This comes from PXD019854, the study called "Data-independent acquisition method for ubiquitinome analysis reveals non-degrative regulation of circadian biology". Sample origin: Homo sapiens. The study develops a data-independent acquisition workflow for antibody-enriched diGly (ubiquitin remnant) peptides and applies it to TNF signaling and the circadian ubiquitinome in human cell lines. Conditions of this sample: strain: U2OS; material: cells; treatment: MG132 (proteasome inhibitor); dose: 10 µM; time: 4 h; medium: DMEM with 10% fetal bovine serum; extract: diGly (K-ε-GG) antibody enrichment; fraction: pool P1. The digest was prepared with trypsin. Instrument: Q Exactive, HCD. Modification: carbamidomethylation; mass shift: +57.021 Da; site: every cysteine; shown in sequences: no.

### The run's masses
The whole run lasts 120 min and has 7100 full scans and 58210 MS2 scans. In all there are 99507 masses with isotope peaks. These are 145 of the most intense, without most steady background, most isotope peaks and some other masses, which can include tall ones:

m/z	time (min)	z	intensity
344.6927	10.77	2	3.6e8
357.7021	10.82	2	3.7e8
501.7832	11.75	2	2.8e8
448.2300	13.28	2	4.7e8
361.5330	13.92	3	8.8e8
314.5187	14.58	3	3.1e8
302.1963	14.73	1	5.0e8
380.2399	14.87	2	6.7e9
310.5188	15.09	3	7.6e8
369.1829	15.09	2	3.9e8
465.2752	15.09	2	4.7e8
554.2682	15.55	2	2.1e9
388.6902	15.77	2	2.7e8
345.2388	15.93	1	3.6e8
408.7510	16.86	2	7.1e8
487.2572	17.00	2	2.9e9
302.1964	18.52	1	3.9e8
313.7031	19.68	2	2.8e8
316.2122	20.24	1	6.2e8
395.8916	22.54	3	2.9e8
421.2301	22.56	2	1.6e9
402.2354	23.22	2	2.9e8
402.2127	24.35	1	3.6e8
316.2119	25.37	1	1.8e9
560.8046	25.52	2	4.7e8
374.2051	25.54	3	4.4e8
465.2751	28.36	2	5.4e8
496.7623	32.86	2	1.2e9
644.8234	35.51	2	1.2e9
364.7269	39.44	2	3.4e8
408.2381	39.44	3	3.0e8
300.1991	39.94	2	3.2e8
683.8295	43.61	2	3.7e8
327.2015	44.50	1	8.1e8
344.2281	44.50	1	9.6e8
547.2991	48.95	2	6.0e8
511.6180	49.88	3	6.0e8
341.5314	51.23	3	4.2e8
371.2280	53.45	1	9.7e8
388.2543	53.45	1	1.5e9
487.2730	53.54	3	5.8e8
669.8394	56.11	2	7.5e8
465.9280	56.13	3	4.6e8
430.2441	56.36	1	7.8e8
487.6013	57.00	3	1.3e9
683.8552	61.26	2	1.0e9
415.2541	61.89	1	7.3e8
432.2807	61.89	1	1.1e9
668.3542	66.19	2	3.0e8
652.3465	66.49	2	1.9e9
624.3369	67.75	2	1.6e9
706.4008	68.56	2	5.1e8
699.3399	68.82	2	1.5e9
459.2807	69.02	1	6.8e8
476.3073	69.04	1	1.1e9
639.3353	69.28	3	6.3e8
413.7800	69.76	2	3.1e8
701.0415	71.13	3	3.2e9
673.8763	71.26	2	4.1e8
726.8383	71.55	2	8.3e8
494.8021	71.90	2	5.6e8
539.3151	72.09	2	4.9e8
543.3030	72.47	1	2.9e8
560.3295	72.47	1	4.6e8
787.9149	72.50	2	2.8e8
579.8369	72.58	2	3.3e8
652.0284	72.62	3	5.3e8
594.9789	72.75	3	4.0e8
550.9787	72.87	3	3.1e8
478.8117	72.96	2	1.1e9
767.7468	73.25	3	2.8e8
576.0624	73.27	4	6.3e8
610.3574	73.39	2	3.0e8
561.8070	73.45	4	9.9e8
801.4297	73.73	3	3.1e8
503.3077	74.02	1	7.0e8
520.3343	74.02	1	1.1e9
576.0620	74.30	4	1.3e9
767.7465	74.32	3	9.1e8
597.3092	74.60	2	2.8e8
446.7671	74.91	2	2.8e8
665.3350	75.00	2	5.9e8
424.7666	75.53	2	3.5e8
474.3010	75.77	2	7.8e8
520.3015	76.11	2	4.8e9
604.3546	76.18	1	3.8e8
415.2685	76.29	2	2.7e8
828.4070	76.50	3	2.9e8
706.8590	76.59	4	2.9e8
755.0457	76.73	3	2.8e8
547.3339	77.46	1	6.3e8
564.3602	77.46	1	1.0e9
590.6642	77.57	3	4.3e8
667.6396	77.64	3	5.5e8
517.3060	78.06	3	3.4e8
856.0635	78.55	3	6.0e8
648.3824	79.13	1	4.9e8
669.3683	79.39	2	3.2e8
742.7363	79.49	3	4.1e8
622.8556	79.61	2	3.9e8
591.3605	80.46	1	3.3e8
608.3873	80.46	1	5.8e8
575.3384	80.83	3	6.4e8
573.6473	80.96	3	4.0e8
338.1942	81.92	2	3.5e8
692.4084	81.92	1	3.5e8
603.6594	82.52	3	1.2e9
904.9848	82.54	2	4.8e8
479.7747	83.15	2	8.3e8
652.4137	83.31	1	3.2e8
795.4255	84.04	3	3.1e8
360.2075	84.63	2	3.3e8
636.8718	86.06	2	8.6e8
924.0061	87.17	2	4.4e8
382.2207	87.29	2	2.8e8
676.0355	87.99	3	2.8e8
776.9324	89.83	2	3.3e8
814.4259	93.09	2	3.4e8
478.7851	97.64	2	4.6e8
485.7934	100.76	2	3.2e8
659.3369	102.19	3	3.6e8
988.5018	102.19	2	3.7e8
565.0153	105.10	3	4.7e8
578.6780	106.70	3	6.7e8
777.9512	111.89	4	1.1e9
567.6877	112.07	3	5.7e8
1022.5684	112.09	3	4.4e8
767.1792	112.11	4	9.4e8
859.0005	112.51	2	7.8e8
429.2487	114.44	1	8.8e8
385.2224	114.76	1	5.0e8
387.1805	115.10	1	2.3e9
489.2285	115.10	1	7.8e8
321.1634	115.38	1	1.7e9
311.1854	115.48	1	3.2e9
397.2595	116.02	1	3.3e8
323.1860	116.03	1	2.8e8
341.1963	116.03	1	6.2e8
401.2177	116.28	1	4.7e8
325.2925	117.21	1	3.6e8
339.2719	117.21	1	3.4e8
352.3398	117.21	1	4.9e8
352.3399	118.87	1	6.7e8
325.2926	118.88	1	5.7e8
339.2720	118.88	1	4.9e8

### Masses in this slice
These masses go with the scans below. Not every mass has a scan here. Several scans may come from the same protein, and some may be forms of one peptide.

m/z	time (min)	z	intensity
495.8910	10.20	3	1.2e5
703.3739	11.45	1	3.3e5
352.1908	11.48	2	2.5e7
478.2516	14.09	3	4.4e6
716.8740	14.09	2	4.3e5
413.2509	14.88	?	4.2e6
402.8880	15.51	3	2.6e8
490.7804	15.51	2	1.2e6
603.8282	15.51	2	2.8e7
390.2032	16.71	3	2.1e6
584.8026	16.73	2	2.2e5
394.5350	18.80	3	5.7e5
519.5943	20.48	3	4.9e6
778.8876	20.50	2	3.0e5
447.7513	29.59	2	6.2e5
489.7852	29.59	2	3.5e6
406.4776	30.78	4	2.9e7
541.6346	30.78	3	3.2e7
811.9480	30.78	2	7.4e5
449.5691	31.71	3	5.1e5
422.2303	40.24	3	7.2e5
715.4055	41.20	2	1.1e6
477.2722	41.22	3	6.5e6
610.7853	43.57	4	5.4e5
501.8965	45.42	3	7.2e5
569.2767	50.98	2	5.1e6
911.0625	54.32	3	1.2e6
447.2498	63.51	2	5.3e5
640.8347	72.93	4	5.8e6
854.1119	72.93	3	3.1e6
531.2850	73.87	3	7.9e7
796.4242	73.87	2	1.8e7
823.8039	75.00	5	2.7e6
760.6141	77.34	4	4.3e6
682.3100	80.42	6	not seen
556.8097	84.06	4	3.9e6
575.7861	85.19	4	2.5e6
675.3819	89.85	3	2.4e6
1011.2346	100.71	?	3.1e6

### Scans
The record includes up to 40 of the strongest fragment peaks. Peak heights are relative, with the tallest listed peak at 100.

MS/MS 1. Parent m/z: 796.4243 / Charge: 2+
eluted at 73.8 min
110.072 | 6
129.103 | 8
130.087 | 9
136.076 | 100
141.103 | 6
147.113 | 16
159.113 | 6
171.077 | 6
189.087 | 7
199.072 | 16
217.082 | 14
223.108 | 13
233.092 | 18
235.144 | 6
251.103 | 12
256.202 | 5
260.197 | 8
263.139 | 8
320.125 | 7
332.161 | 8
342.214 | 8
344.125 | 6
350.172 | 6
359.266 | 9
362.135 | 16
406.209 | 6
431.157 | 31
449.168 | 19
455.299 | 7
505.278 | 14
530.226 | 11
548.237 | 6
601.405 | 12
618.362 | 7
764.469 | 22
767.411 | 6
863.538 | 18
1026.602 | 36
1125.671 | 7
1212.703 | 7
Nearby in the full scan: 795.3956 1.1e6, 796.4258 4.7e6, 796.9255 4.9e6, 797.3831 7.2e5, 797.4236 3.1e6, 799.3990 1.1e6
Possible peptides:
1. ESYSVYVYK[+114.0429]VLK (prob. 99%)
From: Histone H2B type 1-K (H2BC12, O60814) (or a close relative)
Annotated peaks:
- 136.076: Imm-Y
- 1026.602: y7
- 764.469: y5
- 449.168: b4-H2O
- 863.538: y6
- 233.092: internal SY-H2O
- 199.072: b2-H2O
- 147.113: y1
- 362.135: b3-H2O
- 505.278: internal VYK[+114.0429]
- 217.082: b2
- 223.108: internal SY-CO
- 251.103: internal SY
- 601.405: y4
- 359.266: y3
- 130.087: y1-NH3
- 260.197: y2
- 129.103: y1-H2O
- 332.161: internal YSV-H2O
- 342.214: internal K[+114.0429]V
- 263.139: internal VY
- 618.362: internal YK[+114.0429]VL
- 1212.703: y9
- 189.087: a2
- 455.299: internal K[+114.0429]VL
- 1125.671: y8
- 235.144: internal VY-CO
- 406.209: internal YK[+114.0429]
- 548.237: b5-H2O
- 350.172: internal YSV

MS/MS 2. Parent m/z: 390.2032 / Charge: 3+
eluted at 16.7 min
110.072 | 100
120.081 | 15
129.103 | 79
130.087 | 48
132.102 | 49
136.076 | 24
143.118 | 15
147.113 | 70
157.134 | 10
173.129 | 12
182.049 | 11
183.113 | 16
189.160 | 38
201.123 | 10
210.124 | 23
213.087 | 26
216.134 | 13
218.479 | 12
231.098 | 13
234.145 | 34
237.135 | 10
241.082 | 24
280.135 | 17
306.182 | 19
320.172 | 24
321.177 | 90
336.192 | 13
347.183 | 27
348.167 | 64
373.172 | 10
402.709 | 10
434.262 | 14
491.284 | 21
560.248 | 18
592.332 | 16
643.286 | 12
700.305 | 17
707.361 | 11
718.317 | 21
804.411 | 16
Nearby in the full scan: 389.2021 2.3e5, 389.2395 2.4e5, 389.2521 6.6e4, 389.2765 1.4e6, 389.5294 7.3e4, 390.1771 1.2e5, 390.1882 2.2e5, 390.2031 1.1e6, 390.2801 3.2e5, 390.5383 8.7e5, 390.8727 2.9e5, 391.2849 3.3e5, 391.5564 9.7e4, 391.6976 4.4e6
Possible peptides:
1. QVHPDTGISSK (prob. 99%)
From: Histone H2B type 1-K (H2BC12, O60814) (or a close relative)
Annotated peaks:
- 110.072: Imm-H
- 321.177: y3
- 129.103: y1-H2O
- 147.113: y1
- 348.167: b3-NH3
- 130.087: y1-NH3
- 234.145: y2
- 347.183: b3-H2O
- 213.087: internal PD
- 210.124: b2-H2O
- 718.317: b7-NH3
- 491.284: y5
- 560.248: b5-NH3
- 280.135: b5-H2O++
- 592.332: y6
- 804.411: y8
- 183.113: internal IS-H2O
- 434.262: y4
- 216.134: y2-H2O
- 173.129: internal IS-CO
- 707.361: y7
- 402.709: y8++
- 237.135: internal VH
- 201.123: internal IS

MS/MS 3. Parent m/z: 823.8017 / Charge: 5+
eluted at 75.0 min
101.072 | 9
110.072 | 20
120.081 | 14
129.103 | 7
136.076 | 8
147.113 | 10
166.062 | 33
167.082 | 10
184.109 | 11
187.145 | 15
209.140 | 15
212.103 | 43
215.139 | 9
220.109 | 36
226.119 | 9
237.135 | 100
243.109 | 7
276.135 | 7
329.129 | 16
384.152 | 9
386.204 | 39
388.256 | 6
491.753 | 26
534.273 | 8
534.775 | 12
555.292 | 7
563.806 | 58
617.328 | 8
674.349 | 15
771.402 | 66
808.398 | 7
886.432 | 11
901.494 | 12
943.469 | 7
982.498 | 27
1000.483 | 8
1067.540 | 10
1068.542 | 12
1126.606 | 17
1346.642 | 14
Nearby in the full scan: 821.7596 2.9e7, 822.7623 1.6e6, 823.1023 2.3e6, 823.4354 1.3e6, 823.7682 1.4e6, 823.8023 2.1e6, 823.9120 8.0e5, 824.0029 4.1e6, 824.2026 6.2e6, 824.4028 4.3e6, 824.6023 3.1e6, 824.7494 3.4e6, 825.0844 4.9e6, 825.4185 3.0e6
Possible peptides:
1. VHPACPTDLTVDHSLQIDFSK[+114.0429]CAIQNAPNPGGGDLQK (prob. 90%)
From: Iron-responsive element-binding protein 2 (IREB2, P48200)
Annotated peaks:
- 237.135: b2
- 771.402: y8
- 212.103: internal PN
- 386.204: y8++
- 982.498: y10
- 491.753: y10++
- 110.072: Imm-H
- 329.129: internal PAC
- 674.349: y7
- 187.145: internal LT-CO
- 209.140: a2
- 120.081: Imm-F
- 184.109: internal PN-CO
- 886.432: b16++
- 147.113: y1
- 215.139: internal LT
- 384.152: internal PGGGD
- 101.072: Imm-Q
- 617.328: y6
- 1000.483: b18++
- 129.103: y1-H2O
- 243.109: internal QN
- 388.256: y3

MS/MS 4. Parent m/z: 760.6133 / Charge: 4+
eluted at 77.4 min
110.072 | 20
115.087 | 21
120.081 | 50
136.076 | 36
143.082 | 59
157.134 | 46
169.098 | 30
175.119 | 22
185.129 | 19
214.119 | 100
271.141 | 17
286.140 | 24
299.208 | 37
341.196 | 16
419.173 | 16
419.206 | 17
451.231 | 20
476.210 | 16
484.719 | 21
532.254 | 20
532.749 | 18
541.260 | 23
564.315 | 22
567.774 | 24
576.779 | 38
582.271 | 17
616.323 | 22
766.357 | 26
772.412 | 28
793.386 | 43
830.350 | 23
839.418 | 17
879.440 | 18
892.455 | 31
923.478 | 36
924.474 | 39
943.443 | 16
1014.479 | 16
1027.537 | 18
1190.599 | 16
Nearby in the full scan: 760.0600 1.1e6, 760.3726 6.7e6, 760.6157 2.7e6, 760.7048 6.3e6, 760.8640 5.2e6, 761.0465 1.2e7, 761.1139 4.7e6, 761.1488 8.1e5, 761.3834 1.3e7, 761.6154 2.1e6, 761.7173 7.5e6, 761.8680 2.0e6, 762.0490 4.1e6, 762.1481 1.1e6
Possible peptides:
1. QVHPDTGISSK[+114.0429]AM[+15.9949]GIM[+15.9949]NSFVNDIFER (prob. 60%)
2. anything else (prob. 40%)
From: Histone H2B type 1-K (H2BC12, O60814) (or a close relative), if the peptide is right
Annotated peaks:
- 120.081: Imm-F
- 793.386: y6
- 892.455: y7
- 175.119: y1
- 564.315: y4
- 451.231: y3
- 110.072: Imm-H

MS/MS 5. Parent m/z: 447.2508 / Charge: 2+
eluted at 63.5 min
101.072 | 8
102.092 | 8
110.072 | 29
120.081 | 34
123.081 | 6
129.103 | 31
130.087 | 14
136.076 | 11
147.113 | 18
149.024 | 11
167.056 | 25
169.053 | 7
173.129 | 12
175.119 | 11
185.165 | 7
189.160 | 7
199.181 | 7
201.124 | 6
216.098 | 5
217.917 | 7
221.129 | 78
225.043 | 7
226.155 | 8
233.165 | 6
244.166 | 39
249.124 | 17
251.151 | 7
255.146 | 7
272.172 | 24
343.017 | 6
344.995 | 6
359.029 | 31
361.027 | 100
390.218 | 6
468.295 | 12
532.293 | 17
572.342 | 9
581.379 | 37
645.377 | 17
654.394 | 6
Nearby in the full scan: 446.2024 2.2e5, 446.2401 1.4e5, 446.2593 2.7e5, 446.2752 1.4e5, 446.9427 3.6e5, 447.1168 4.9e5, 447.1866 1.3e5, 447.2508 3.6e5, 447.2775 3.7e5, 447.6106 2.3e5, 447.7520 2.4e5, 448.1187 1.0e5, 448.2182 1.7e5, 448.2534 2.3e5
Possible peptides:
1. TFLLM[+15.9949]PR (prob. 99%)
From: Equilibrative nucleobase transporter 1 (SLC43A3, Q8NBI5)
Annotated peaks:
- 221.129: a2
- 581.379: y5-CH4SO
- 120.081: Imm-F
- 272.172: y2
- 645.377: y5
- 249.124: b2
- 532.293: y4
- 468.295: y4-CH4SO
- 175.119: y1
- 255.146: y2-NH3

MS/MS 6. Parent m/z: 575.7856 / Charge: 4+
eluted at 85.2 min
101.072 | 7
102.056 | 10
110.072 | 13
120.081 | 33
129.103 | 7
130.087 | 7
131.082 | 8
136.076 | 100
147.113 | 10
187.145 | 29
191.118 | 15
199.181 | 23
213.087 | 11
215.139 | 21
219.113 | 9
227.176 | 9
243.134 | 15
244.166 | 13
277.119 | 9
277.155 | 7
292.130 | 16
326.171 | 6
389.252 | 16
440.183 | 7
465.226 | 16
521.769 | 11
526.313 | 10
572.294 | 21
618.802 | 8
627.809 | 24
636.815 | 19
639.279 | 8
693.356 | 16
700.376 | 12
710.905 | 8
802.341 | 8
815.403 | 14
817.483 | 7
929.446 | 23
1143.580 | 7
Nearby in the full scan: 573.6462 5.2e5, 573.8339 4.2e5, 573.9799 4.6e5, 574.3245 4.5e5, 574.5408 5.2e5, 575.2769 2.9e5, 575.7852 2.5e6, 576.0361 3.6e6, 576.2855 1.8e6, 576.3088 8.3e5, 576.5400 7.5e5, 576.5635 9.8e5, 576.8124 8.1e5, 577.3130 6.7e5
Possible peptides:
1. AGYAFEYLIETLNDSSHK[+114.0429]K (prob. 99%)
From: Iron-responsive element-binding protein 2 (IREB2, P48200)
Annotated peaks:
- 136.076: Imm-Y
- 120.081: Imm-F
- 187.145: internal TL-CO
- 627.809: y10-H2O++
- 199.181: internal LI-CO
- 929.446: y7
- 572.294: y9++
- 215.139: internal TL
- 636.815: y10++
- 465.226: y7++
- 292.130: b3
- 389.252: y2
- 693.356: y11++
- 191.118: internal AF-CO
- 243.134: internal IE
- 815.403: y6
- 110.072: Imm-H
- 700.376: y5
- 521.769: y8++
- 102.056: Imm-E
- 147.113: y1
- 526.313: y3
- 227.176: internal LI
- 219.113: internal AF
- 277.119: internal FE
- 802.341: b7
- 639.279: b6
- 101.072: a2
- 130.087: y1-NH3
- 440.183: internal FEY
- 129.103: y1-H2O
- 1143.580: y9
- 277.155: internal YL

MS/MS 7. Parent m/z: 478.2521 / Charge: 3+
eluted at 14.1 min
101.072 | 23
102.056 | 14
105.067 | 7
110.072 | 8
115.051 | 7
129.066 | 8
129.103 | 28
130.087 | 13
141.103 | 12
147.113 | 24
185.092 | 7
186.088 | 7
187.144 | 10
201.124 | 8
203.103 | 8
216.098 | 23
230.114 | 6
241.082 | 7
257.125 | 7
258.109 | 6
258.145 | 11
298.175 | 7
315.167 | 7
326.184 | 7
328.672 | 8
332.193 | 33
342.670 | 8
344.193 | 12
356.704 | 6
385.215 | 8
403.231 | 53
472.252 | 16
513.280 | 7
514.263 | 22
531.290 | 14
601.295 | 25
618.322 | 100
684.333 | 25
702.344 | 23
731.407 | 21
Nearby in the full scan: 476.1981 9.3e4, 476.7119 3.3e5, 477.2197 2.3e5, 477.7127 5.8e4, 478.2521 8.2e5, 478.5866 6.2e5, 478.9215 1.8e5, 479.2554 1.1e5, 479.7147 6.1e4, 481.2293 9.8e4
Possible peptides:
1. K[+114.0429]TQETLSQAGQK (prob. 99%)
From: Tumor protein D54 (TPD52L2, O43399)
Annotated peaks:
- 618.322: y6
- 403.231: y4
- 332.193: y3
- 129.103: y1-H2O
- 601.295: b4
- 684.333: b5-H2O
- 147.113: y1
- 702.344: b5
- 101.072: Imm-Q
- 216.098: internal SQ
- 514.263: y5-NH3
- 731.407: y7
- 472.252: b3
- 531.290: y5
- 102.056: Imm-E
- 130.087: y1-NH3
- 344.193: b2
- 258.145: y2-NH3
- 342.670: b5-H2O++
- 201.124: internal LS
- 129.066: internal AG
- 257.125: internal QAG
- 326.184: b2-H2O
- 186.088: internal GQ
- 315.167: y3-NH3
- 230.114: internal TQ
- 258.109: internal QE

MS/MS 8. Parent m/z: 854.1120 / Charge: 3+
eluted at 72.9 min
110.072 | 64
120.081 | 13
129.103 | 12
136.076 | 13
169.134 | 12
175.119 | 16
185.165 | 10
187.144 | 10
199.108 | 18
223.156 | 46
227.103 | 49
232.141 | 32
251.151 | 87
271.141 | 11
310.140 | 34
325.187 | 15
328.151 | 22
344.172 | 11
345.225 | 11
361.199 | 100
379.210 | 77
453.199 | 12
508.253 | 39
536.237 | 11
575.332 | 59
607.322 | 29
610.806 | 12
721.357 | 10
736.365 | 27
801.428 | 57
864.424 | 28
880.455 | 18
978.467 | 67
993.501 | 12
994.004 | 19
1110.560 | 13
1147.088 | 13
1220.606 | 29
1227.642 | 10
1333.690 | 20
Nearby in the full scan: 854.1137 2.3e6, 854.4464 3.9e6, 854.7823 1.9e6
Possible peptides:
1. HLQPVPEPETVLK[+114.0429]NQEVEFGR (prob. 99%)
From: Iron-responsive element-binding protein 2 (IREB2, P48200)
Annotated peaks:
- 361.199: b3-H2O
- 251.151: b2
- 379.210: b3
- 978.467: y8
- 110.072: Imm-H
- 575.332: b5
- 801.428: b7
- 227.103: internal PE
- 223.156: a2
- 508.253: y4
- 310.140: internal PET-H2O
- 232.141: y2
- 1220.606: y9
- 607.322: y5
- 864.424: y7
- 736.365: y6
- 328.151: internal PET
- 1333.690: y10
- 994.004: y16++ isotope
- 199.108: internal PE-CO
- 880.455: y14++
- 175.119: y1
- 325.187: internal QPV
- 1110.560: b10-H2O
- 120.081: Imm-F
- 1147.088: y19-NH3++
- 453.199: internal PEPE
- 993.501: y16++
- 610.806: y9++
- 1227.642: b11

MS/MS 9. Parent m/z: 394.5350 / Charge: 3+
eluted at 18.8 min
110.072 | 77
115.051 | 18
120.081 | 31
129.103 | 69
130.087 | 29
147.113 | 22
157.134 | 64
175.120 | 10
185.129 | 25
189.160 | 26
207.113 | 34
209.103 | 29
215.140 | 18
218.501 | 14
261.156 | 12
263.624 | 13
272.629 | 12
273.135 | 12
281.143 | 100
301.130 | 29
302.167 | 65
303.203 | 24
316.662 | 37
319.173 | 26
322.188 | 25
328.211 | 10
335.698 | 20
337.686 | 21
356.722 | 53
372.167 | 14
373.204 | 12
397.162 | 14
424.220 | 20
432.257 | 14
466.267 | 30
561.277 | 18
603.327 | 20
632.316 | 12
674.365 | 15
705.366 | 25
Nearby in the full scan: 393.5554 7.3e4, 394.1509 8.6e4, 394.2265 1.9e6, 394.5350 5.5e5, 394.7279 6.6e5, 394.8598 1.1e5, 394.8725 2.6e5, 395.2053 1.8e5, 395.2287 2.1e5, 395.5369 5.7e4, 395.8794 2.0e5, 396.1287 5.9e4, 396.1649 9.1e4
Possible peptides:
1. IESFGSK[+114.0429]SGR (prob. 90%)
From: Peptidyl-prolyl cis-trans isomerase F, mitochondrial (PPIF, P30405)
Annotated peaks:
- 302.167: a3
- 120.081: Imm-F
- 319.173: y3
- 705.366: y6
- 215.140: a2
- 175.120: y1

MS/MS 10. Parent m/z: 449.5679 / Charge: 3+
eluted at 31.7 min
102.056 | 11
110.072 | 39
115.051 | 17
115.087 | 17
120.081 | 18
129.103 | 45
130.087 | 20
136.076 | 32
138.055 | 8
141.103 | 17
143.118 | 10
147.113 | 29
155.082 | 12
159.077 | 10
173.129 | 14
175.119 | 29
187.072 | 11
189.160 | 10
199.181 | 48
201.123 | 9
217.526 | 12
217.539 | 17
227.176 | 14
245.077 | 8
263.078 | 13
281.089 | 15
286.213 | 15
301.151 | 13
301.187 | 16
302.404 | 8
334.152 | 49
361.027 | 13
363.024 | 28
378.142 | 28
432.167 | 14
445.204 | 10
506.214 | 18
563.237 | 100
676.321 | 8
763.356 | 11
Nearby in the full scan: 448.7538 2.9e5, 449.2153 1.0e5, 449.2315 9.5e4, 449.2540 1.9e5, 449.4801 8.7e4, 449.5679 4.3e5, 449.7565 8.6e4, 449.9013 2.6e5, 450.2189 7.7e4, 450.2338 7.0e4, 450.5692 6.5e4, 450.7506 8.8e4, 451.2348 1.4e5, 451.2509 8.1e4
Possible peptides:
1. LLK[+114.0429]DSLGGNCR (prob. 99%)
From: Kinesin-like protein KIF18B (KIF18B, Q86Y91)
Annotated peaks:
- 563.237: y5
- 199.181: a2
- 175.119: y1
- 506.214: y4
- 432.167: y3-NH3
- 227.176: b2
- 763.356: y7
- 445.204: internal K[+114.0429]DS
- 676.321: y6

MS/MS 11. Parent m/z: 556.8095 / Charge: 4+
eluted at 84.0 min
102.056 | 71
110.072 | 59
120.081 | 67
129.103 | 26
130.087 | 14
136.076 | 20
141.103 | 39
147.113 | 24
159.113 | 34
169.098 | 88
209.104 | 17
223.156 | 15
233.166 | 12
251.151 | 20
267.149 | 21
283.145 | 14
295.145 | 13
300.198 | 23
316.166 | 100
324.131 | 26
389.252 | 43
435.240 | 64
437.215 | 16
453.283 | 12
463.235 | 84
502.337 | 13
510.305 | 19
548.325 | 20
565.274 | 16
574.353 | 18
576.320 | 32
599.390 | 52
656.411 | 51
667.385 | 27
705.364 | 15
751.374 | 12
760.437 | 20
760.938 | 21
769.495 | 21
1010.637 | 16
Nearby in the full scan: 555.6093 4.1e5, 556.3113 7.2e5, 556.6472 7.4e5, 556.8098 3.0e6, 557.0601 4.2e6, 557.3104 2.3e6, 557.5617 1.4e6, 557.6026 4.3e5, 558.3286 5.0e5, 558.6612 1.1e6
Possible peptides: unidentified

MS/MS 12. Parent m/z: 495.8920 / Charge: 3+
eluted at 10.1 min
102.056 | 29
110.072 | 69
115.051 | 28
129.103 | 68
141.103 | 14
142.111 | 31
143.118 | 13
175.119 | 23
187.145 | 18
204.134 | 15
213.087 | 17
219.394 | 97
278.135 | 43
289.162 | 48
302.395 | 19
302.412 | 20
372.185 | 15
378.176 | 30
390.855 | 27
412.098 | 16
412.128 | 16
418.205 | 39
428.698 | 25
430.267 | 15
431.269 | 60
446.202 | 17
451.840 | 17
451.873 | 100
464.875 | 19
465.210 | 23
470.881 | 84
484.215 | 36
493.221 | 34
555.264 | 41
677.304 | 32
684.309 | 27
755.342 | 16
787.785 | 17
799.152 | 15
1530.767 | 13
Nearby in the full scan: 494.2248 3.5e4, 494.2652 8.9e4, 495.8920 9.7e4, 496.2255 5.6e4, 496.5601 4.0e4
Possible peptides:
1. EEK[+114.0429]ETAEHENR (prob. 99%)
From: Equilibrative nucleobase transporter 1 (SLC43A3, Q8NBI5)
Annotated peaks:
- 110.072: Imm-H
- 289.162: y2
- 278.135: y4++
- 555.264: y4
- 418.205: y3
- 484.215: y8-H2O++
- 493.221: y8++
- 378.176: y6++
- 102.056: a1
- 684.309: y5
- 428.698: y7++
- 175.119: y1
- 755.342: y6

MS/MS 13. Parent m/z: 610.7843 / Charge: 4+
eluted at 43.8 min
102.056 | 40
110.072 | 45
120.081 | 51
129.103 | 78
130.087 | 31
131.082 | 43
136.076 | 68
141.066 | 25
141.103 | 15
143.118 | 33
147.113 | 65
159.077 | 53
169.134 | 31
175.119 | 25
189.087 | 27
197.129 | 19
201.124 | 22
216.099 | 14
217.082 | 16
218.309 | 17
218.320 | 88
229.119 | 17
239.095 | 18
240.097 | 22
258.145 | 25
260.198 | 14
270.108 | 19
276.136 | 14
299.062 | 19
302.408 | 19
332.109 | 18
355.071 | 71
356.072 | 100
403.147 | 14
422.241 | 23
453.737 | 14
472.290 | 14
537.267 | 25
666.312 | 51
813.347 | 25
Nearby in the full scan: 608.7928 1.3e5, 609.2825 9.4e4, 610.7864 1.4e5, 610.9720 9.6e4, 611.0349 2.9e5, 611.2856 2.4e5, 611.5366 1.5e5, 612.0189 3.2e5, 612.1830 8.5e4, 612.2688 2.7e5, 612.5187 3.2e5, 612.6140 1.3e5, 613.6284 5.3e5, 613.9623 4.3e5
Possible peptides:
1. ASEDLK[+114.0429]THM[+15.9949]VVANTM[+15.9949]EDFQK (prob. 90%)
From: Bifunctional glutamate/proline--tRNA ligase (EPRS1, P07814)
Annotated peaks:
- 129.103: y1-H2O
- 147.113: y1
- 159.077: b2
- 666.312: y5
- 120.081: Imm-F
- 110.072: Imm-H
- 131.082: a2
- 102.056: Imm-E
- 130.087: y1-NH3
- 813.347: y6
- 141.066: b2-H2O
- 537.267: y4
- 258.145: y2-NH3
- 422.241: y3
- 270.108: b3-H2O
- 332.109: internal SED
- 403.147: b4

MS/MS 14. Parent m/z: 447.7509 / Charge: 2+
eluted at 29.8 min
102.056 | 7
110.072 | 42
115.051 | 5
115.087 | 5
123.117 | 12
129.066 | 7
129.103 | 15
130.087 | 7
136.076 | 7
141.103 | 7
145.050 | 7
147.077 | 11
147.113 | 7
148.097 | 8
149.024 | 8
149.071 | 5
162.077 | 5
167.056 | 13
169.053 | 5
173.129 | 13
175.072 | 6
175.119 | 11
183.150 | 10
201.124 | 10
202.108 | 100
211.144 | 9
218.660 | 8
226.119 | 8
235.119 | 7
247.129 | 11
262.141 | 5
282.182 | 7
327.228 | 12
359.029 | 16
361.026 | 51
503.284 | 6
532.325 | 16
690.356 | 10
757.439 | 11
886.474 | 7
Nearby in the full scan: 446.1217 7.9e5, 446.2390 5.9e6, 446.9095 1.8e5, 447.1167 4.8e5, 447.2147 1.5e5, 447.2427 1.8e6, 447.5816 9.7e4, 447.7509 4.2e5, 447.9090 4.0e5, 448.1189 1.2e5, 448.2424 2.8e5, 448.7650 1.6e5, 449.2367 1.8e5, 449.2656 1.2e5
Possible peptides:
1. HPQPFLR (prob. 65%)
2. anything else (prob. 35%)
From: Bifunctional glutamate/proline--tRNA ligase (EPRS1, P07814), if the peptide is right
Annotated peaks:
- 110.072: Imm-H
- 532.325: y4
- 757.439: y6
- 175.119: y1
- 235.119: b2

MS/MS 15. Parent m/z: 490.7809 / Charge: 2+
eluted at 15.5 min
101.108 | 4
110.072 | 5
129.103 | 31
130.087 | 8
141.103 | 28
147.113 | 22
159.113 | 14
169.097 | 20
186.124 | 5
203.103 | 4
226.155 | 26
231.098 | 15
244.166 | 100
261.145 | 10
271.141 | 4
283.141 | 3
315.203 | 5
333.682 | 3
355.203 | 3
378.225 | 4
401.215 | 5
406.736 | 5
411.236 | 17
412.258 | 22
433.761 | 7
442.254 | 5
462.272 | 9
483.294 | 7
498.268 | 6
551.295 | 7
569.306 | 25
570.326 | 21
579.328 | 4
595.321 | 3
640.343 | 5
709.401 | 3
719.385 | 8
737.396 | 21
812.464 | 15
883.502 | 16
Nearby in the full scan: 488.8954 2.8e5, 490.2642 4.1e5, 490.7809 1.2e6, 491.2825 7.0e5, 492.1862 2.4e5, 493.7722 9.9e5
Possible peptides:
1. PAK[+114.0429]SAPAPK (prob. 99%)
From: Histone H2B type 1-K (H2BC12, O60814) (or a close relative)
Annotated peaks:
- 244.166: y2
- 129.103: y1-H2O
- 141.103: a2
- 226.155: y2-H2O
- 569.306: b5
- 147.113: y1
- 412.258: y4
- 570.326: y6
- 737.396: b7
- 169.097: b2
- 411.236: b3
- 883.502: y8
- 812.464: y7
- 130.087: y1-NH3
- 719.385: b7-H2O
- 551.295: b5-H2O
- 483.294: y5
- 498.268: b4
- 442.254: y8++
- 315.203: y3
- 401.215: internal AK[+114.0429]S
- 406.736: y7++
- 101.108: Imm-K
- 333.682: b6++
- 709.401: a7

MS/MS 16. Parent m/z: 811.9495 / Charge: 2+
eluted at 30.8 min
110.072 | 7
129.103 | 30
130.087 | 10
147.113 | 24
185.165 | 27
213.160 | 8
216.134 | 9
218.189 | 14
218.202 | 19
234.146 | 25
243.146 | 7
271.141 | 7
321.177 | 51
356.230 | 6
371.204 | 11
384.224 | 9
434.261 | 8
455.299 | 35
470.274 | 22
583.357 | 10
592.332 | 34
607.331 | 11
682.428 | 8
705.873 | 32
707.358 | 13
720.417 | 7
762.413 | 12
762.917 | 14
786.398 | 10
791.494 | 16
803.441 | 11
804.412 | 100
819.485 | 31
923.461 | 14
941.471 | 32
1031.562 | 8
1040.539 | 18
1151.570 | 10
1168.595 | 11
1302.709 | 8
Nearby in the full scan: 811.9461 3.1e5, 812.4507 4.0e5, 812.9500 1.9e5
Compared with scan 2, the neutral mass is about 454.30 Da heavier. Recurring here: that scan's y1, y2, y3, y4, y6, y7 and y8.
Possible peptides:
1. VLK[+114.0429]QVHPDTGISSK (prob. 99%)
From: Histone H2B type 1-K (H2BC12, O60814) (or a close relative)
Annotated peaks:
- 804.412: y8
- 321.177: y3
- 455.299: b3
- 592.332: y6
- 941.471: y9
- 705.873: y12++
- 819.485: b6
- 129.103: y1-H2O
- 185.165: a2
- 234.146: y2
- 147.113: y1
- 470.274: internal K[+114.0429]QV
- 1040.539: y10
- 791.494: a6
- 923.461: y9-H2O
- 762.917: y13++ isotope
- 707.358: y7
- 762.413: y13++
- 607.331: internal K[+114.0429]QVH
- 371.204: internal K[+114.0429]Q
- 803.441: precursor-NH3++
- 1168.595: y11
- 786.398: y8-H2O
- 1151.570: y11-NH3
- 130.087: y1-NH3
- 583.357: b4
- 216.134: y2-H2O
- 434.261: y4
- 1031.562: b8
- 213.160: b2
- 682.428: b5
- 1302.709: b11
- 110.072: Imm-H
- 356.230: internal LK[+114.0429]

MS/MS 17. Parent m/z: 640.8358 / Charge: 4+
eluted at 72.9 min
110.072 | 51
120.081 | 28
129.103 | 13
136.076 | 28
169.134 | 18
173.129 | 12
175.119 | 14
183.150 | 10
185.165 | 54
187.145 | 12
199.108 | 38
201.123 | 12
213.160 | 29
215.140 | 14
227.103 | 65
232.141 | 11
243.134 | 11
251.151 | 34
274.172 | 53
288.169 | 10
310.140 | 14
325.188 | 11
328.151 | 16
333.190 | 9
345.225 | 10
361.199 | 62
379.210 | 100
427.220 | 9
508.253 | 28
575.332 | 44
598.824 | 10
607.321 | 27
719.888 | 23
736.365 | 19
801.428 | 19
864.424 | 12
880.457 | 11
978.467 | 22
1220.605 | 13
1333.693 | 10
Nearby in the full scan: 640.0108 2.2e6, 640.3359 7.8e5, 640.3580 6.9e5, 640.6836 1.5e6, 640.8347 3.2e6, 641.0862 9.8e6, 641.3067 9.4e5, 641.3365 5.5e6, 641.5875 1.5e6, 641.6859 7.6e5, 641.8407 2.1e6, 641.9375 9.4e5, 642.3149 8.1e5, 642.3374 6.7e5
Same neutral mass as scan 8, at another charge and at about the same time. Recurring here: that scan's y4, y5, y6, y7, y8, y9, y10 and y14++.
Possible peptides:
1. HLQPVPEPETVLK[+114.0429]NQEVEFGR (prob. 99%)
From: Iron-responsive element-binding protein 2 (IREB2, P48200)
Annotated peaks:
- 379.210: b3
- 227.103: internal PE
- 361.199: b3-H2O
- 185.165: internal VL-CO
- 110.072: Imm-H
- 575.332: b5
- 199.108: internal PE-CO
- 251.151: b2
- 213.160: internal VL
- 120.081: Imm-F
- 508.253: y4
- 607.321: y5
- 978.467: y8
- 736.365: y6
- 801.428: b7
- 328.151: internal PET
- 175.119: y1
- 310.140: internal PET-H2O
- 1220.605: y9
- 173.129: internal TV-CO
- 201.123: internal TV
- 864.424: y7
- 232.141: y2
- 325.188: internal QPV
- 880.457: y14++
- 1333.693: y10
- 288.169: b5++
- 427.220: internal PETV

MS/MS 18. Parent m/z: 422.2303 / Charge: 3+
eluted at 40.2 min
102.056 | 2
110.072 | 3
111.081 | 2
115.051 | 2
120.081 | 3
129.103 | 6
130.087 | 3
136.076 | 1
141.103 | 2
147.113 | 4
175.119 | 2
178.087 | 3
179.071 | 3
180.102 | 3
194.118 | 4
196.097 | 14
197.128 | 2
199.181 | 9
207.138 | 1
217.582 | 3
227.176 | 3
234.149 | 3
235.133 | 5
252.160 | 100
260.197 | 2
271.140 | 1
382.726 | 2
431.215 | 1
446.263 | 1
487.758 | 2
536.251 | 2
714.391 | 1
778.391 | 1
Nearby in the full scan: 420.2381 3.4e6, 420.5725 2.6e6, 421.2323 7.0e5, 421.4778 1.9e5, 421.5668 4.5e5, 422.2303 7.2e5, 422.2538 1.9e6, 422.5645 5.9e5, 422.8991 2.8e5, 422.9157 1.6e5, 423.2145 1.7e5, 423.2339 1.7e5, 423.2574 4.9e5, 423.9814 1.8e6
Possible peptides:
1. LLIM[+15.9949]K[+114.0429]DM[+15.9949]VR (prob. 90%)
From: BTB/POZ domain-containing protein 7 (BTBD7, Q9P203)
Annotated peaks:
- 199.181: a2
- 227.176: b2
- 175.119: y1
- 536.251: y4
- 714.391: y5-CH4SO
- 778.391: y5

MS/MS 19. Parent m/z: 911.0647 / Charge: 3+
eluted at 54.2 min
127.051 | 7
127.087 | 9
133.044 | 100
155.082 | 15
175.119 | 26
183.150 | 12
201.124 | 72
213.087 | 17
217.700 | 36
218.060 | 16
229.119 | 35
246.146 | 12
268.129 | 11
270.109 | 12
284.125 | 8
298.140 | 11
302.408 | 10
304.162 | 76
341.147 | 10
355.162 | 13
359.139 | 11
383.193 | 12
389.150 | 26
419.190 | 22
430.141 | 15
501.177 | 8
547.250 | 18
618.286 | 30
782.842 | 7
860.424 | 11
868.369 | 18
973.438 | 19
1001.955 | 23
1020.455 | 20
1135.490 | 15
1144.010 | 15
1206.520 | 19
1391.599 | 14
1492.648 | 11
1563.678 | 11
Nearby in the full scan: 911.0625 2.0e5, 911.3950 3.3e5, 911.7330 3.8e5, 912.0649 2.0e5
Possible peptides:
1. DLCGPDAGPIGN[+0.9840]ATGQADCK[+114.0429]AQDER (prob. 90%)
From: Equilibrative nucleobase transporter 1 (SLC43A3, Q8NBI5)
Annotated peaks:
- 133.044: Imm-C(cam)
- 304.162: y2
- 201.124: a2
- 229.119: b2
- 618.286: y5
- 175.119: y1
- 389.150: b3
- 1001.955: y18++
- 419.190: y3
- 1020.455: y7
- 973.438: y17++
- 1206.520: y9
- 868.369: y15++
- 547.250: y4
- 213.087: internal PD
- 218.060: internal CG
- 430.141: internal CGPD
- 1135.490: y8
- 155.082: internal GP
- 1391.599: y11
- 383.193: internal PIGN[+0.9840]
- 270.109: internal GPD
- 1563.678: y13
- 860.424: y6
- 1492.648: y12
- 341.147: internal GPDA
- 127.087: internal GP-CO
- 284.125: internal PDA

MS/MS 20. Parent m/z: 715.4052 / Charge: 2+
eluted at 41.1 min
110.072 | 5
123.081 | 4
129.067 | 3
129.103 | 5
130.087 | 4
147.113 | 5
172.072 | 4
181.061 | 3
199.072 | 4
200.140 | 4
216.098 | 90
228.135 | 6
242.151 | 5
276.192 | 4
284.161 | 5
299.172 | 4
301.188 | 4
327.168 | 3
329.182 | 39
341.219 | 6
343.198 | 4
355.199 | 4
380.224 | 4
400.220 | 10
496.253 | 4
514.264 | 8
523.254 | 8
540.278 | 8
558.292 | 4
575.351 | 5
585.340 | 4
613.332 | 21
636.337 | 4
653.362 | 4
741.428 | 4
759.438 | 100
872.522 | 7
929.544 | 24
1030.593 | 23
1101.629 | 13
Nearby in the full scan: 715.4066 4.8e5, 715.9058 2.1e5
Possible peptides:
1. TNLATGIPSSK[+114.0429]VK (prob. 99%)
From: Transmembrane protein 230 (TMEM230, Q96A57)
Annotated peaks:
- 759.438: y6
- 216.098: b2
- 329.182: b3
- 929.544: y8
- 1030.593: y9
- 613.332: internal PSSK[+114.0429]V
- 1101.629: y10
- 400.220: b4
- 514.264: internal PSSK[+114.0429]
- 540.278: b6-H2O
- 872.522: y7
- 228.135: internal NL
- 575.351: y4
- 147.113: y1
- 129.103: y1-H2O
- 558.292: b6
- 199.072: b2-NH3
- 355.199: internal GIPS
- 299.172: internal NLA
- 380.224: y6++
- 653.362: b7-H2O
- 130.087: y1-NH3
- 200.140: internal NL-CO
- 343.198: internal LATG
- 741.428: y6-H2O
- 301.188: a3

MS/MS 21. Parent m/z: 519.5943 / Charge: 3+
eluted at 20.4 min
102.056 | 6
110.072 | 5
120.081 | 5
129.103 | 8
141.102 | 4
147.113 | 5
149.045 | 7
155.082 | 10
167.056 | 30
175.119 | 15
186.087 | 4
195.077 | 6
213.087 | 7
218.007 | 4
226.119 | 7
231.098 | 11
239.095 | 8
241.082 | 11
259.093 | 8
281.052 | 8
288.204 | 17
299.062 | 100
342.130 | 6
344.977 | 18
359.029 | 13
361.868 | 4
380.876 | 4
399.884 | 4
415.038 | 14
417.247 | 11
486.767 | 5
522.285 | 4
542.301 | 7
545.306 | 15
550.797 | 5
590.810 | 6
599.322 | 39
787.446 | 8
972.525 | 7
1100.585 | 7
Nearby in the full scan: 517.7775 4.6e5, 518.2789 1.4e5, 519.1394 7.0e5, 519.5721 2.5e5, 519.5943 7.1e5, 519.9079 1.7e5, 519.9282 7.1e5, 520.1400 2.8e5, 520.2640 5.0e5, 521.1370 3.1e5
Possible peptides:
1. EETPGAGQK[+114.0429]QELR (prob. 99%)
From: Equilibrative nucleobase transporter 1 (SLC43A3, Q8NBI5)
Annotated peaks:
- 599.322: y10++
- 288.204: y2
- 545.306: y4
- 175.119: y1
- 231.098: a2
- 417.247: y3
- 241.082: b2-H2O
- 259.093: b2
- 787.446: y5
- 1100.585: y9
- 972.525: y7
- 226.119: internal PGA
- 102.056: a1
- 590.810: y10-NH3++
- 342.130: b3-H2O
- 550.797: y9++
- 486.767: y7++
- 399.884: y10+++
- 522.285: y8++
- 186.087: internal GAG

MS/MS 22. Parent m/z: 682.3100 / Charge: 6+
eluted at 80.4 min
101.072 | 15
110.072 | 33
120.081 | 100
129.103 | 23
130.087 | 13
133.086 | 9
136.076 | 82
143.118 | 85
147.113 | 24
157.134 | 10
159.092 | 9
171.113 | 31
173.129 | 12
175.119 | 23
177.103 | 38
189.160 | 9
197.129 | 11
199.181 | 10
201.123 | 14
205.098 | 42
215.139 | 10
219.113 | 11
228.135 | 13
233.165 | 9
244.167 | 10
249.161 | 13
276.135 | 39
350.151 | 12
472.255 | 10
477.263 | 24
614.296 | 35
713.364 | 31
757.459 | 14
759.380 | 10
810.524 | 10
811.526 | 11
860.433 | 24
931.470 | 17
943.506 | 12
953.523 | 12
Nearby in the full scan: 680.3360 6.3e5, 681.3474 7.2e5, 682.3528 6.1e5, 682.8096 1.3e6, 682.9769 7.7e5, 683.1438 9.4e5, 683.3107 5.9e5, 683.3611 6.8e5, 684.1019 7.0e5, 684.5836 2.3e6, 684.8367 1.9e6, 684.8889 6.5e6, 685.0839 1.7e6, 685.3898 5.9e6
Possible peptides: unassigned

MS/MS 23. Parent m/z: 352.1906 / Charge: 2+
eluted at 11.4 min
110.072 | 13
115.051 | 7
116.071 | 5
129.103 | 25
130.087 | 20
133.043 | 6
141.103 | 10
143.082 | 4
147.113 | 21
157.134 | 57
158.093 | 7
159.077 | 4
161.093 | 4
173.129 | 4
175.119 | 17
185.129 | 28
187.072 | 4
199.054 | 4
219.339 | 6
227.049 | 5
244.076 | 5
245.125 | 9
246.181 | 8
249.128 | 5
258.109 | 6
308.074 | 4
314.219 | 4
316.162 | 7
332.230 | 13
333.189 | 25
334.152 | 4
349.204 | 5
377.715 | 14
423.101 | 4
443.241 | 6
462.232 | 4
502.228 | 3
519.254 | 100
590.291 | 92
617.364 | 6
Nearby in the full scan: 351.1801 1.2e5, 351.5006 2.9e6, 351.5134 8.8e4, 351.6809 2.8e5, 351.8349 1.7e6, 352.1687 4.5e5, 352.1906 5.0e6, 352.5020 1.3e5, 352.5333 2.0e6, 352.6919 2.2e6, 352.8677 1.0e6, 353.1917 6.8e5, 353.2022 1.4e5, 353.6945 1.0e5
Possible peptides:
1. IAGEASR (prob. 90%)
From: Histone H2B type 1-K (H2BC12, O60814) (or a close relative)
Annotated peaks:
- 519.254: y5
- 590.291: y6
- 157.134: a2
- 185.129: b2
- 333.189: y3
- 175.119: y1
- 245.125: y2-NH3
- 316.162: y3-NH3
- 158.093: y1-NH3
- 258.109: internal AGE
- 187.072: internal GE
- 462.232: y4
- 159.077: internal AS
- 502.228: y5-NH3

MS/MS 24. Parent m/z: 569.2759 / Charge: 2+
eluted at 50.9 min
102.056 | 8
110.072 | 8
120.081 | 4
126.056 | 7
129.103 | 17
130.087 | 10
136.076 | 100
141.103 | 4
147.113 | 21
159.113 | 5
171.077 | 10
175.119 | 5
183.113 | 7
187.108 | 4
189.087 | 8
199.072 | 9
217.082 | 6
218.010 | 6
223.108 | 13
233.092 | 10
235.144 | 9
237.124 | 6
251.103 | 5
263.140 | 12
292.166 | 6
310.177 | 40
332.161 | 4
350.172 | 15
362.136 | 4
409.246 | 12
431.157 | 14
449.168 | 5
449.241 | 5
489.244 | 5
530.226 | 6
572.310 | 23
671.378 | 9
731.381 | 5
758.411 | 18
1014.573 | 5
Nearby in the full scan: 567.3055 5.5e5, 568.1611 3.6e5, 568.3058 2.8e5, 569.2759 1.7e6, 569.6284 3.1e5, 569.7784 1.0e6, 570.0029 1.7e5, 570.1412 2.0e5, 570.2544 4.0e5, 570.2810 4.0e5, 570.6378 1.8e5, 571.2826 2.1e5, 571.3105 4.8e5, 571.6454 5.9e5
Relative to scan 1, the neutral mass is about 454.30 Da lighter. Recurring here: scan 1's b2 and y1. Moved by the same mass: that scan's y5 to 310.177 (y2 here), y6 to 409.246 (y3 here), y7 to 572.310 (y4 here), y8 to 671.378 (y5 here), y9 to 758.411 (y6 here).
Possible peptides:
1. ESYSVYVYK (prob. 99%)
From: Histone H2B type 1-K (H2BC12, O60814) (or a close relative)
Annotated peaks:
- 136.076: Imm-Y
- 310.177: y2
- 572.310: y4
- 147.113: y1
- 758.411: y6
- 129.103: y1-H2O
- 350.172: internal YSV
- 223.108: internal SY-CO
- 263.140: internal VY
- 409.246: y3
- 233.092: internal SY-H2O
- 130.087: y1-NH3
- 235.144: internal VY-CO
- 199.072: b2-H2O
- 671.378: y5
- 102.056: a1
- 189.087: a2
- 217.082: b2
- 292.166: y2-H2O
- 159.113: internal SV-CO
- 449.168: b4-H2O
- 251.103: internal SY
- 449.241: internal SVYV
- 362.136: b3-H2O
- 332.161: internal YSV-H2O
- 187.108: internal SV

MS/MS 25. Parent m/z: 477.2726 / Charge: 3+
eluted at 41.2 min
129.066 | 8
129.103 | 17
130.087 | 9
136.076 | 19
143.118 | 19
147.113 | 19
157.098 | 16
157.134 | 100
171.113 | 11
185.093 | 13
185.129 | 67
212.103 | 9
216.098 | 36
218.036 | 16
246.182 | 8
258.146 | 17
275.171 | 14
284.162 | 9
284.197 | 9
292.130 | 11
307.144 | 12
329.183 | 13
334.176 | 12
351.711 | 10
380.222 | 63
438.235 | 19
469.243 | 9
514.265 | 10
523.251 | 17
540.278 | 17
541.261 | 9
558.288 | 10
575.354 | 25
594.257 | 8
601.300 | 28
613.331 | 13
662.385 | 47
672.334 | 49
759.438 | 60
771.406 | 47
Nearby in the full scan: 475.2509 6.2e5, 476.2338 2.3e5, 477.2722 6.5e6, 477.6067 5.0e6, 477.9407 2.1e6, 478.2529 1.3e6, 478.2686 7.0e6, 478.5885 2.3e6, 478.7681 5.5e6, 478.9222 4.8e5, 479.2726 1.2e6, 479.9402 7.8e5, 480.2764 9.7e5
The same neutral mass as scan 20, in a different charge state and at about the same time. The peaks in common include that scan's b2, b3, b6, y1, y4, y6 and y6++.
Possible peptides:
1. TNLATGIPSSK[+114.0429]VK (prob. 99%)
From: Transmembrane protein 230 (TMEM230, Q96A57)
Annotated peaks:
- 380.222: y6++
- 759.438: y6
- 662.385: y5
- 216.098: b2
- 575.354: y4
- 147.113: y1
- 540.278: b6-H2O
- 129.103: y1-H2O
- 329.183: b3
- 613.331: internal PSSK[+114.0429]V
- 558.288: b6
- 514.265: internal PSSK[+114.0429]
- 130.087: y1-NH3
- 541.261: b6-NH3
- 246.182: y2

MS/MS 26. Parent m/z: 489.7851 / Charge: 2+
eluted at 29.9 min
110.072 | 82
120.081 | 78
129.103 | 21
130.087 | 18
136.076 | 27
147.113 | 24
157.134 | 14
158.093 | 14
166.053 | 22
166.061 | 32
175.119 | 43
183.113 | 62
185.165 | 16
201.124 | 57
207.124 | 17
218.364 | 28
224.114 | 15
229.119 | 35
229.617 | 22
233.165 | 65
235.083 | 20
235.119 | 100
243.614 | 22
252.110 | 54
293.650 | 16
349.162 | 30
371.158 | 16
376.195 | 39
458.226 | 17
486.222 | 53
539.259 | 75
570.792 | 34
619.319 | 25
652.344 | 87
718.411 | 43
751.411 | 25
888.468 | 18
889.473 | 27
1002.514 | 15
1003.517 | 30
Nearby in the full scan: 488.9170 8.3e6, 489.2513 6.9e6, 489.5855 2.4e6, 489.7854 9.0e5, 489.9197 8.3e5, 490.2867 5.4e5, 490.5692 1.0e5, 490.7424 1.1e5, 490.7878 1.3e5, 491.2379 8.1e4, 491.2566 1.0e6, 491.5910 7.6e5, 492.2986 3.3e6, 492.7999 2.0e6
Possible peptides:
1. FIK[+114.0429]ESLK (prob. 45%)
2. anything else (prob. 55%)
From: Proton-coupled zinc antiporter SLC30A5 (SLC30A5, Q8TAD4), if the peptide is right
Annotated peaks:
- 120.081: Imm-F
- 233.165: a2
- 718.411: y5
- 147.113: y1
- 129.103: y1-H2O
- 130.087: y1-NH3
Probably mixed in: LDPHNHVLYSNR, charge 3, m/z 488.92; its peaks: y1 175.119, b2 229.119, y3 376.195, y4 539.259, y5 652.344, y6 751.411, y7 888.468, y8 1002.514

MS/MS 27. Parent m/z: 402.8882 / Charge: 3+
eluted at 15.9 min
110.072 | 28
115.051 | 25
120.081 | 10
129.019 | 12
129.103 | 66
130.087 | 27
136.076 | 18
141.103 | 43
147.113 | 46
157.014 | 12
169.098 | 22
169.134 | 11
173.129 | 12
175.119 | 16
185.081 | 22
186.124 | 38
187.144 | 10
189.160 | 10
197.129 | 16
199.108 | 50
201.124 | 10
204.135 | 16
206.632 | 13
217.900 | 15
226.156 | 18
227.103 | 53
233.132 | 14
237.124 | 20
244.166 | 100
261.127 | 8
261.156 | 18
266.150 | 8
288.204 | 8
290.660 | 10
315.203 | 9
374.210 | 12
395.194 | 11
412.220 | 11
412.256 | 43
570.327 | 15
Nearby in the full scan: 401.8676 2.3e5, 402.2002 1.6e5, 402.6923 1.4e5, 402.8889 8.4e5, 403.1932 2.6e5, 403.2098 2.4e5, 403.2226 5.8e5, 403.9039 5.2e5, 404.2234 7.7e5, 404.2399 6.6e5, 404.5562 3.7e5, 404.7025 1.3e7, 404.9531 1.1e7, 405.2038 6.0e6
Relative to scan 15, the neutral mass is about 226.10 Da heavier. The two peak together, so the shorter may have broken off the longer in the ion source. Recurring here: scan 15's y1, y2, y3, y4 and y6. Shifted by that mass: scan 15's b2 to 395.194 (b4 here).
Possible peptides:
1. PEPAK[+114.0429]SAPAPK (prob. 99%)
From: Histone H2B type 1-K (H2BC12, O60814) (or a close relative)
Annotated peaks:
- 244.166: y2
- 129.103: y1-H2O
- 227.103: b2
- 199.108: a2
- 147.113: y1
- 141.103: internal PA-CO
- 412.256: y4
- 130.087: y1-NH3
- 169.098: internal PA
- 226.156: y2-H2O
- 570.327: y6
- 206.632: y4++
- 395.194: b4
- 315.203: y3
- 266.150: internal PAP

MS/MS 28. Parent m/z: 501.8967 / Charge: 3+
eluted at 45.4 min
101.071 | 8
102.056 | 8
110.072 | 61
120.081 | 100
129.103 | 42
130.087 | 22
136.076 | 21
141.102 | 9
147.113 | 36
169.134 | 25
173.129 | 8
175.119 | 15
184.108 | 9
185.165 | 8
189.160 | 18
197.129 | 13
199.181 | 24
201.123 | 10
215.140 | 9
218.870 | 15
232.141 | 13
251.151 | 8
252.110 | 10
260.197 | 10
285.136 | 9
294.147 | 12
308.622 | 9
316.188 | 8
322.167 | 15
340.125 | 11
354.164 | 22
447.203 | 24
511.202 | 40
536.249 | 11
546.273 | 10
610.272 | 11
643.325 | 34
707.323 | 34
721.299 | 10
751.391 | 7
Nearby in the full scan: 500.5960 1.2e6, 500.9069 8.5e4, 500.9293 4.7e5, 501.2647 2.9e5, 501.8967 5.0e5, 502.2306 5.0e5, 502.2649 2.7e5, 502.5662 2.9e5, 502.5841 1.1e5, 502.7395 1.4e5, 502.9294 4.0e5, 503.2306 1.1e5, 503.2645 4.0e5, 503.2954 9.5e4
Possible peptides:
1. NPVSDHFPVGCM[+15.9949]K (prob. 90%)
From: Ribosomal RNA small subunit methyltransferase NEP1 (EMG1, Q92979)
Annotated peaks:
- 120.081: Imm-F
- 110.072: Imm-H
- 129.103: y1-H2O
- 511.202: y4
- 147.113: y1
- 707.323: y6
- 643.325: y6-CH4SO
- 169.134: internal PV-CO
- 447.203: y4-CH4SO
- 354.164: y6++
- 130.087: y1-NH3
- 322.167: y6-CH4SO++
- 197.129: internal PV
- 294.147: y2
- 610.272: y5
- 340.125: internal SDH
- 536.249: internal PVSDH
- 546.273: y5-CH4SO
- 285.136: internal HF
- 184.108: a2

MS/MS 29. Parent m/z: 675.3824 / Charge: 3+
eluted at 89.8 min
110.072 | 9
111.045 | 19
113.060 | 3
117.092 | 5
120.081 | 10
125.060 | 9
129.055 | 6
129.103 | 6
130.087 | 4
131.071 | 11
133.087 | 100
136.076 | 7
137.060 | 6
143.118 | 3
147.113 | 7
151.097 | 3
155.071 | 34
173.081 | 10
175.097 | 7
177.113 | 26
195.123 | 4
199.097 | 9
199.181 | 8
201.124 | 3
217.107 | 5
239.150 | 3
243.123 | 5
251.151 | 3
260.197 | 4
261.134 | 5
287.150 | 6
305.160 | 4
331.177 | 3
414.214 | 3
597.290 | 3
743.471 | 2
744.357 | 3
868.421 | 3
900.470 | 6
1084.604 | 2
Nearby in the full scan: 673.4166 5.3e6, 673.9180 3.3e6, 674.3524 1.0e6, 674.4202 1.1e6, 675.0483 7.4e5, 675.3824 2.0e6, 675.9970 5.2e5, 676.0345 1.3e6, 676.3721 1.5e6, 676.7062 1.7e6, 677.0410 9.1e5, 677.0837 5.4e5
Possible peptides:
1. APK[+114.0429]DQVDIAVQELLQLK via the M+2 peak (prob. 70%)
2. anything else (prob. 30%)
From: Bifunctional glutamate/proline--tRNA ligase (EPRS1, P07814), if the peptide is right
Annotated peaks:
- 147.113: y1
- 129.103: y1-H2O
- 260.197: y2
- 130.087: y1-NH3
- 868.421: b7
- 743.471: y6

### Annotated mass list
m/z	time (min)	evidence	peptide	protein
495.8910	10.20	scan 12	EEK[+114.0429]ETAEHENR	SLC43A3
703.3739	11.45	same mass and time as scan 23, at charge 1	IAGEASR	H2BC12 (or a close relative)
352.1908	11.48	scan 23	IAGEASR	H2BC12 (or a close relative)
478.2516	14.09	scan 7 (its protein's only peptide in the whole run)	K[+114.0429]TQETLSQAGQK	TPD52L2 (rests on one peptide)
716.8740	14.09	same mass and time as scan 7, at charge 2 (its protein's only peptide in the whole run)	K[+114.0429]TQETLSQAGQK	TPD52L2 (rests on one peptide)
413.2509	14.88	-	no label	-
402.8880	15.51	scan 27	PEPAK[+114.0429]SAPAPK	H2BC12 (or a close relative)
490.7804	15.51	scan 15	PAK[+114.0429]SAPAPK	H2BC12 (or a close relative)
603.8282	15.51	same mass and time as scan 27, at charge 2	PEPAK[+114.0429]SAPAPK	H2BC12 (or a close relative)
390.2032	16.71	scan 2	QVHPDTGISSK	H2BC12 (or a close relative)
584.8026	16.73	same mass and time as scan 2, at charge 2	QVHPDTGISSK	H2BC12 (or a close relative)
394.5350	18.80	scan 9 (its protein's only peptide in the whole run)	IESFGSK[+114.0429]SGR	PPIF (rests on one peptide)
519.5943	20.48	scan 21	EETPGAGQK[+114.0429]QELR	SLC43A3
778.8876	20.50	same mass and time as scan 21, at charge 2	EETPGAGQK[+114.0429]QELR	SLC43A3
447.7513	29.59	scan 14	HPQPFLR (uncertain)	EPRS1, if the peptide is right
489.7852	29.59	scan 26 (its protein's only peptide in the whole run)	FIK[+114.0429]ESLK (only a guess)	SLC30A5, if the peptide is right (rests on one peptide)
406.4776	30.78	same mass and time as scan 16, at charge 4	VLK[+114.0429]QVHPDTGISSK	H2BC12 (or a close relative)
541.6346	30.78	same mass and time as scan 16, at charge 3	VLK[+114.0429]QVHPDTGISSK	H2BC12 (or a close relative)
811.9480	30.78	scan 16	VLK[+114.0429]QVHPDTGISSK	H2BC12 (or a close relative)
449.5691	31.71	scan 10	LLK[+114.0429]DSLGGNCR	KIF18B
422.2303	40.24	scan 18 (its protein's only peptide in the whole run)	LLIM[+15.9949]K[+114.0429]DM[+15.9949]VR	BTBD7 (rests on one peptide)
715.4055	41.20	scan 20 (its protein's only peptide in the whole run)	TNLATGIPSSK[+114.0429]VK	TMEM230 (rests on one peptide)
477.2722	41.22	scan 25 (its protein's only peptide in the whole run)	TNLATGIPSSK[+114.0429]VK	TMEM230 (rests on one peptide)
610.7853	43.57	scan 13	ASEDLK[+114.0429]THM[+15.9949]VVANTM[+15.9949]EDFQK	EPRS1
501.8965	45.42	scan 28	NPVSDHFPVGCM[+15.9949]K	EMG1
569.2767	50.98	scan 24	ESYSVYVYK	H2BC12 (or a close relative)
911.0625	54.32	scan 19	DLCGPDAGPIGN[+0.9840]ATGQADCK[+114.0429]AQDER	SLC43A3
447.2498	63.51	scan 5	TFLLM[+15.9949]PR	SLC43A3
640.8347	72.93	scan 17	HLQPVPEPETVLK[+114.0429]NQEVEFGR	IREB2
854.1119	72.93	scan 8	HLQPVPEPETVLK[+114.0429]NQEVEFGR	IREB2
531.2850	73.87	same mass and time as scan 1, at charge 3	ESYSVYVYK[+114.0429]VLK	H2BC12 (or a close relative)
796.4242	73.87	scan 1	ESYSVYVYK[+114.0429]VLK	H2BC12 (or a close relative)
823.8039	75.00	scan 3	VHPACPTDLTVDHSLQIDFSK[+114.0429]CAIQNAPNPGGGDLQK	IREB2
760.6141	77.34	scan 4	QVHPDTGISSK[+114.0429]AM[+15.9949]GIM[+15.9949]NSFVNDIFER (uncertain)	H2BC12 (or a close relative), if the peptide is right
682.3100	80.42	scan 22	no label	-
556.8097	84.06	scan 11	no label	-
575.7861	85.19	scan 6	AGYAFEYLIETLNDSSHK[+114.0429]K	IREB2
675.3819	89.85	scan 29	APK[+114.0429]DQVDIAVQELLQLK via the M+2 peak (uncertain)	EPRS1, if the peptide is right
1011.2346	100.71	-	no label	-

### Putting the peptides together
- Scans 1, 2, 15, 16, 23, 24 and 27: 7 peptides of Histone H2B type 1-K (H2BC12, O60814). These scans cover residues 2-12, 36-58 and 74-80 of its 126 residues. Each could also come from a close relative. Scan 4 may belong here too.
- Scans 3, 6, 8 and 17: 3 peptides of Iron-responsive element-binding protein 2 (IREB2, P48200). These scans cover residues 6-24, 116-152 and 204-224 of its 963 residues.
- Scans 5, 12, 19 and 21: 4 peptides of Equilibrative nucleobase transporter 1 (SLC43A3, Q8NBI5). These scans cover residues 45-69, 204-210, 234-244 and 256-268 of its 491 residues.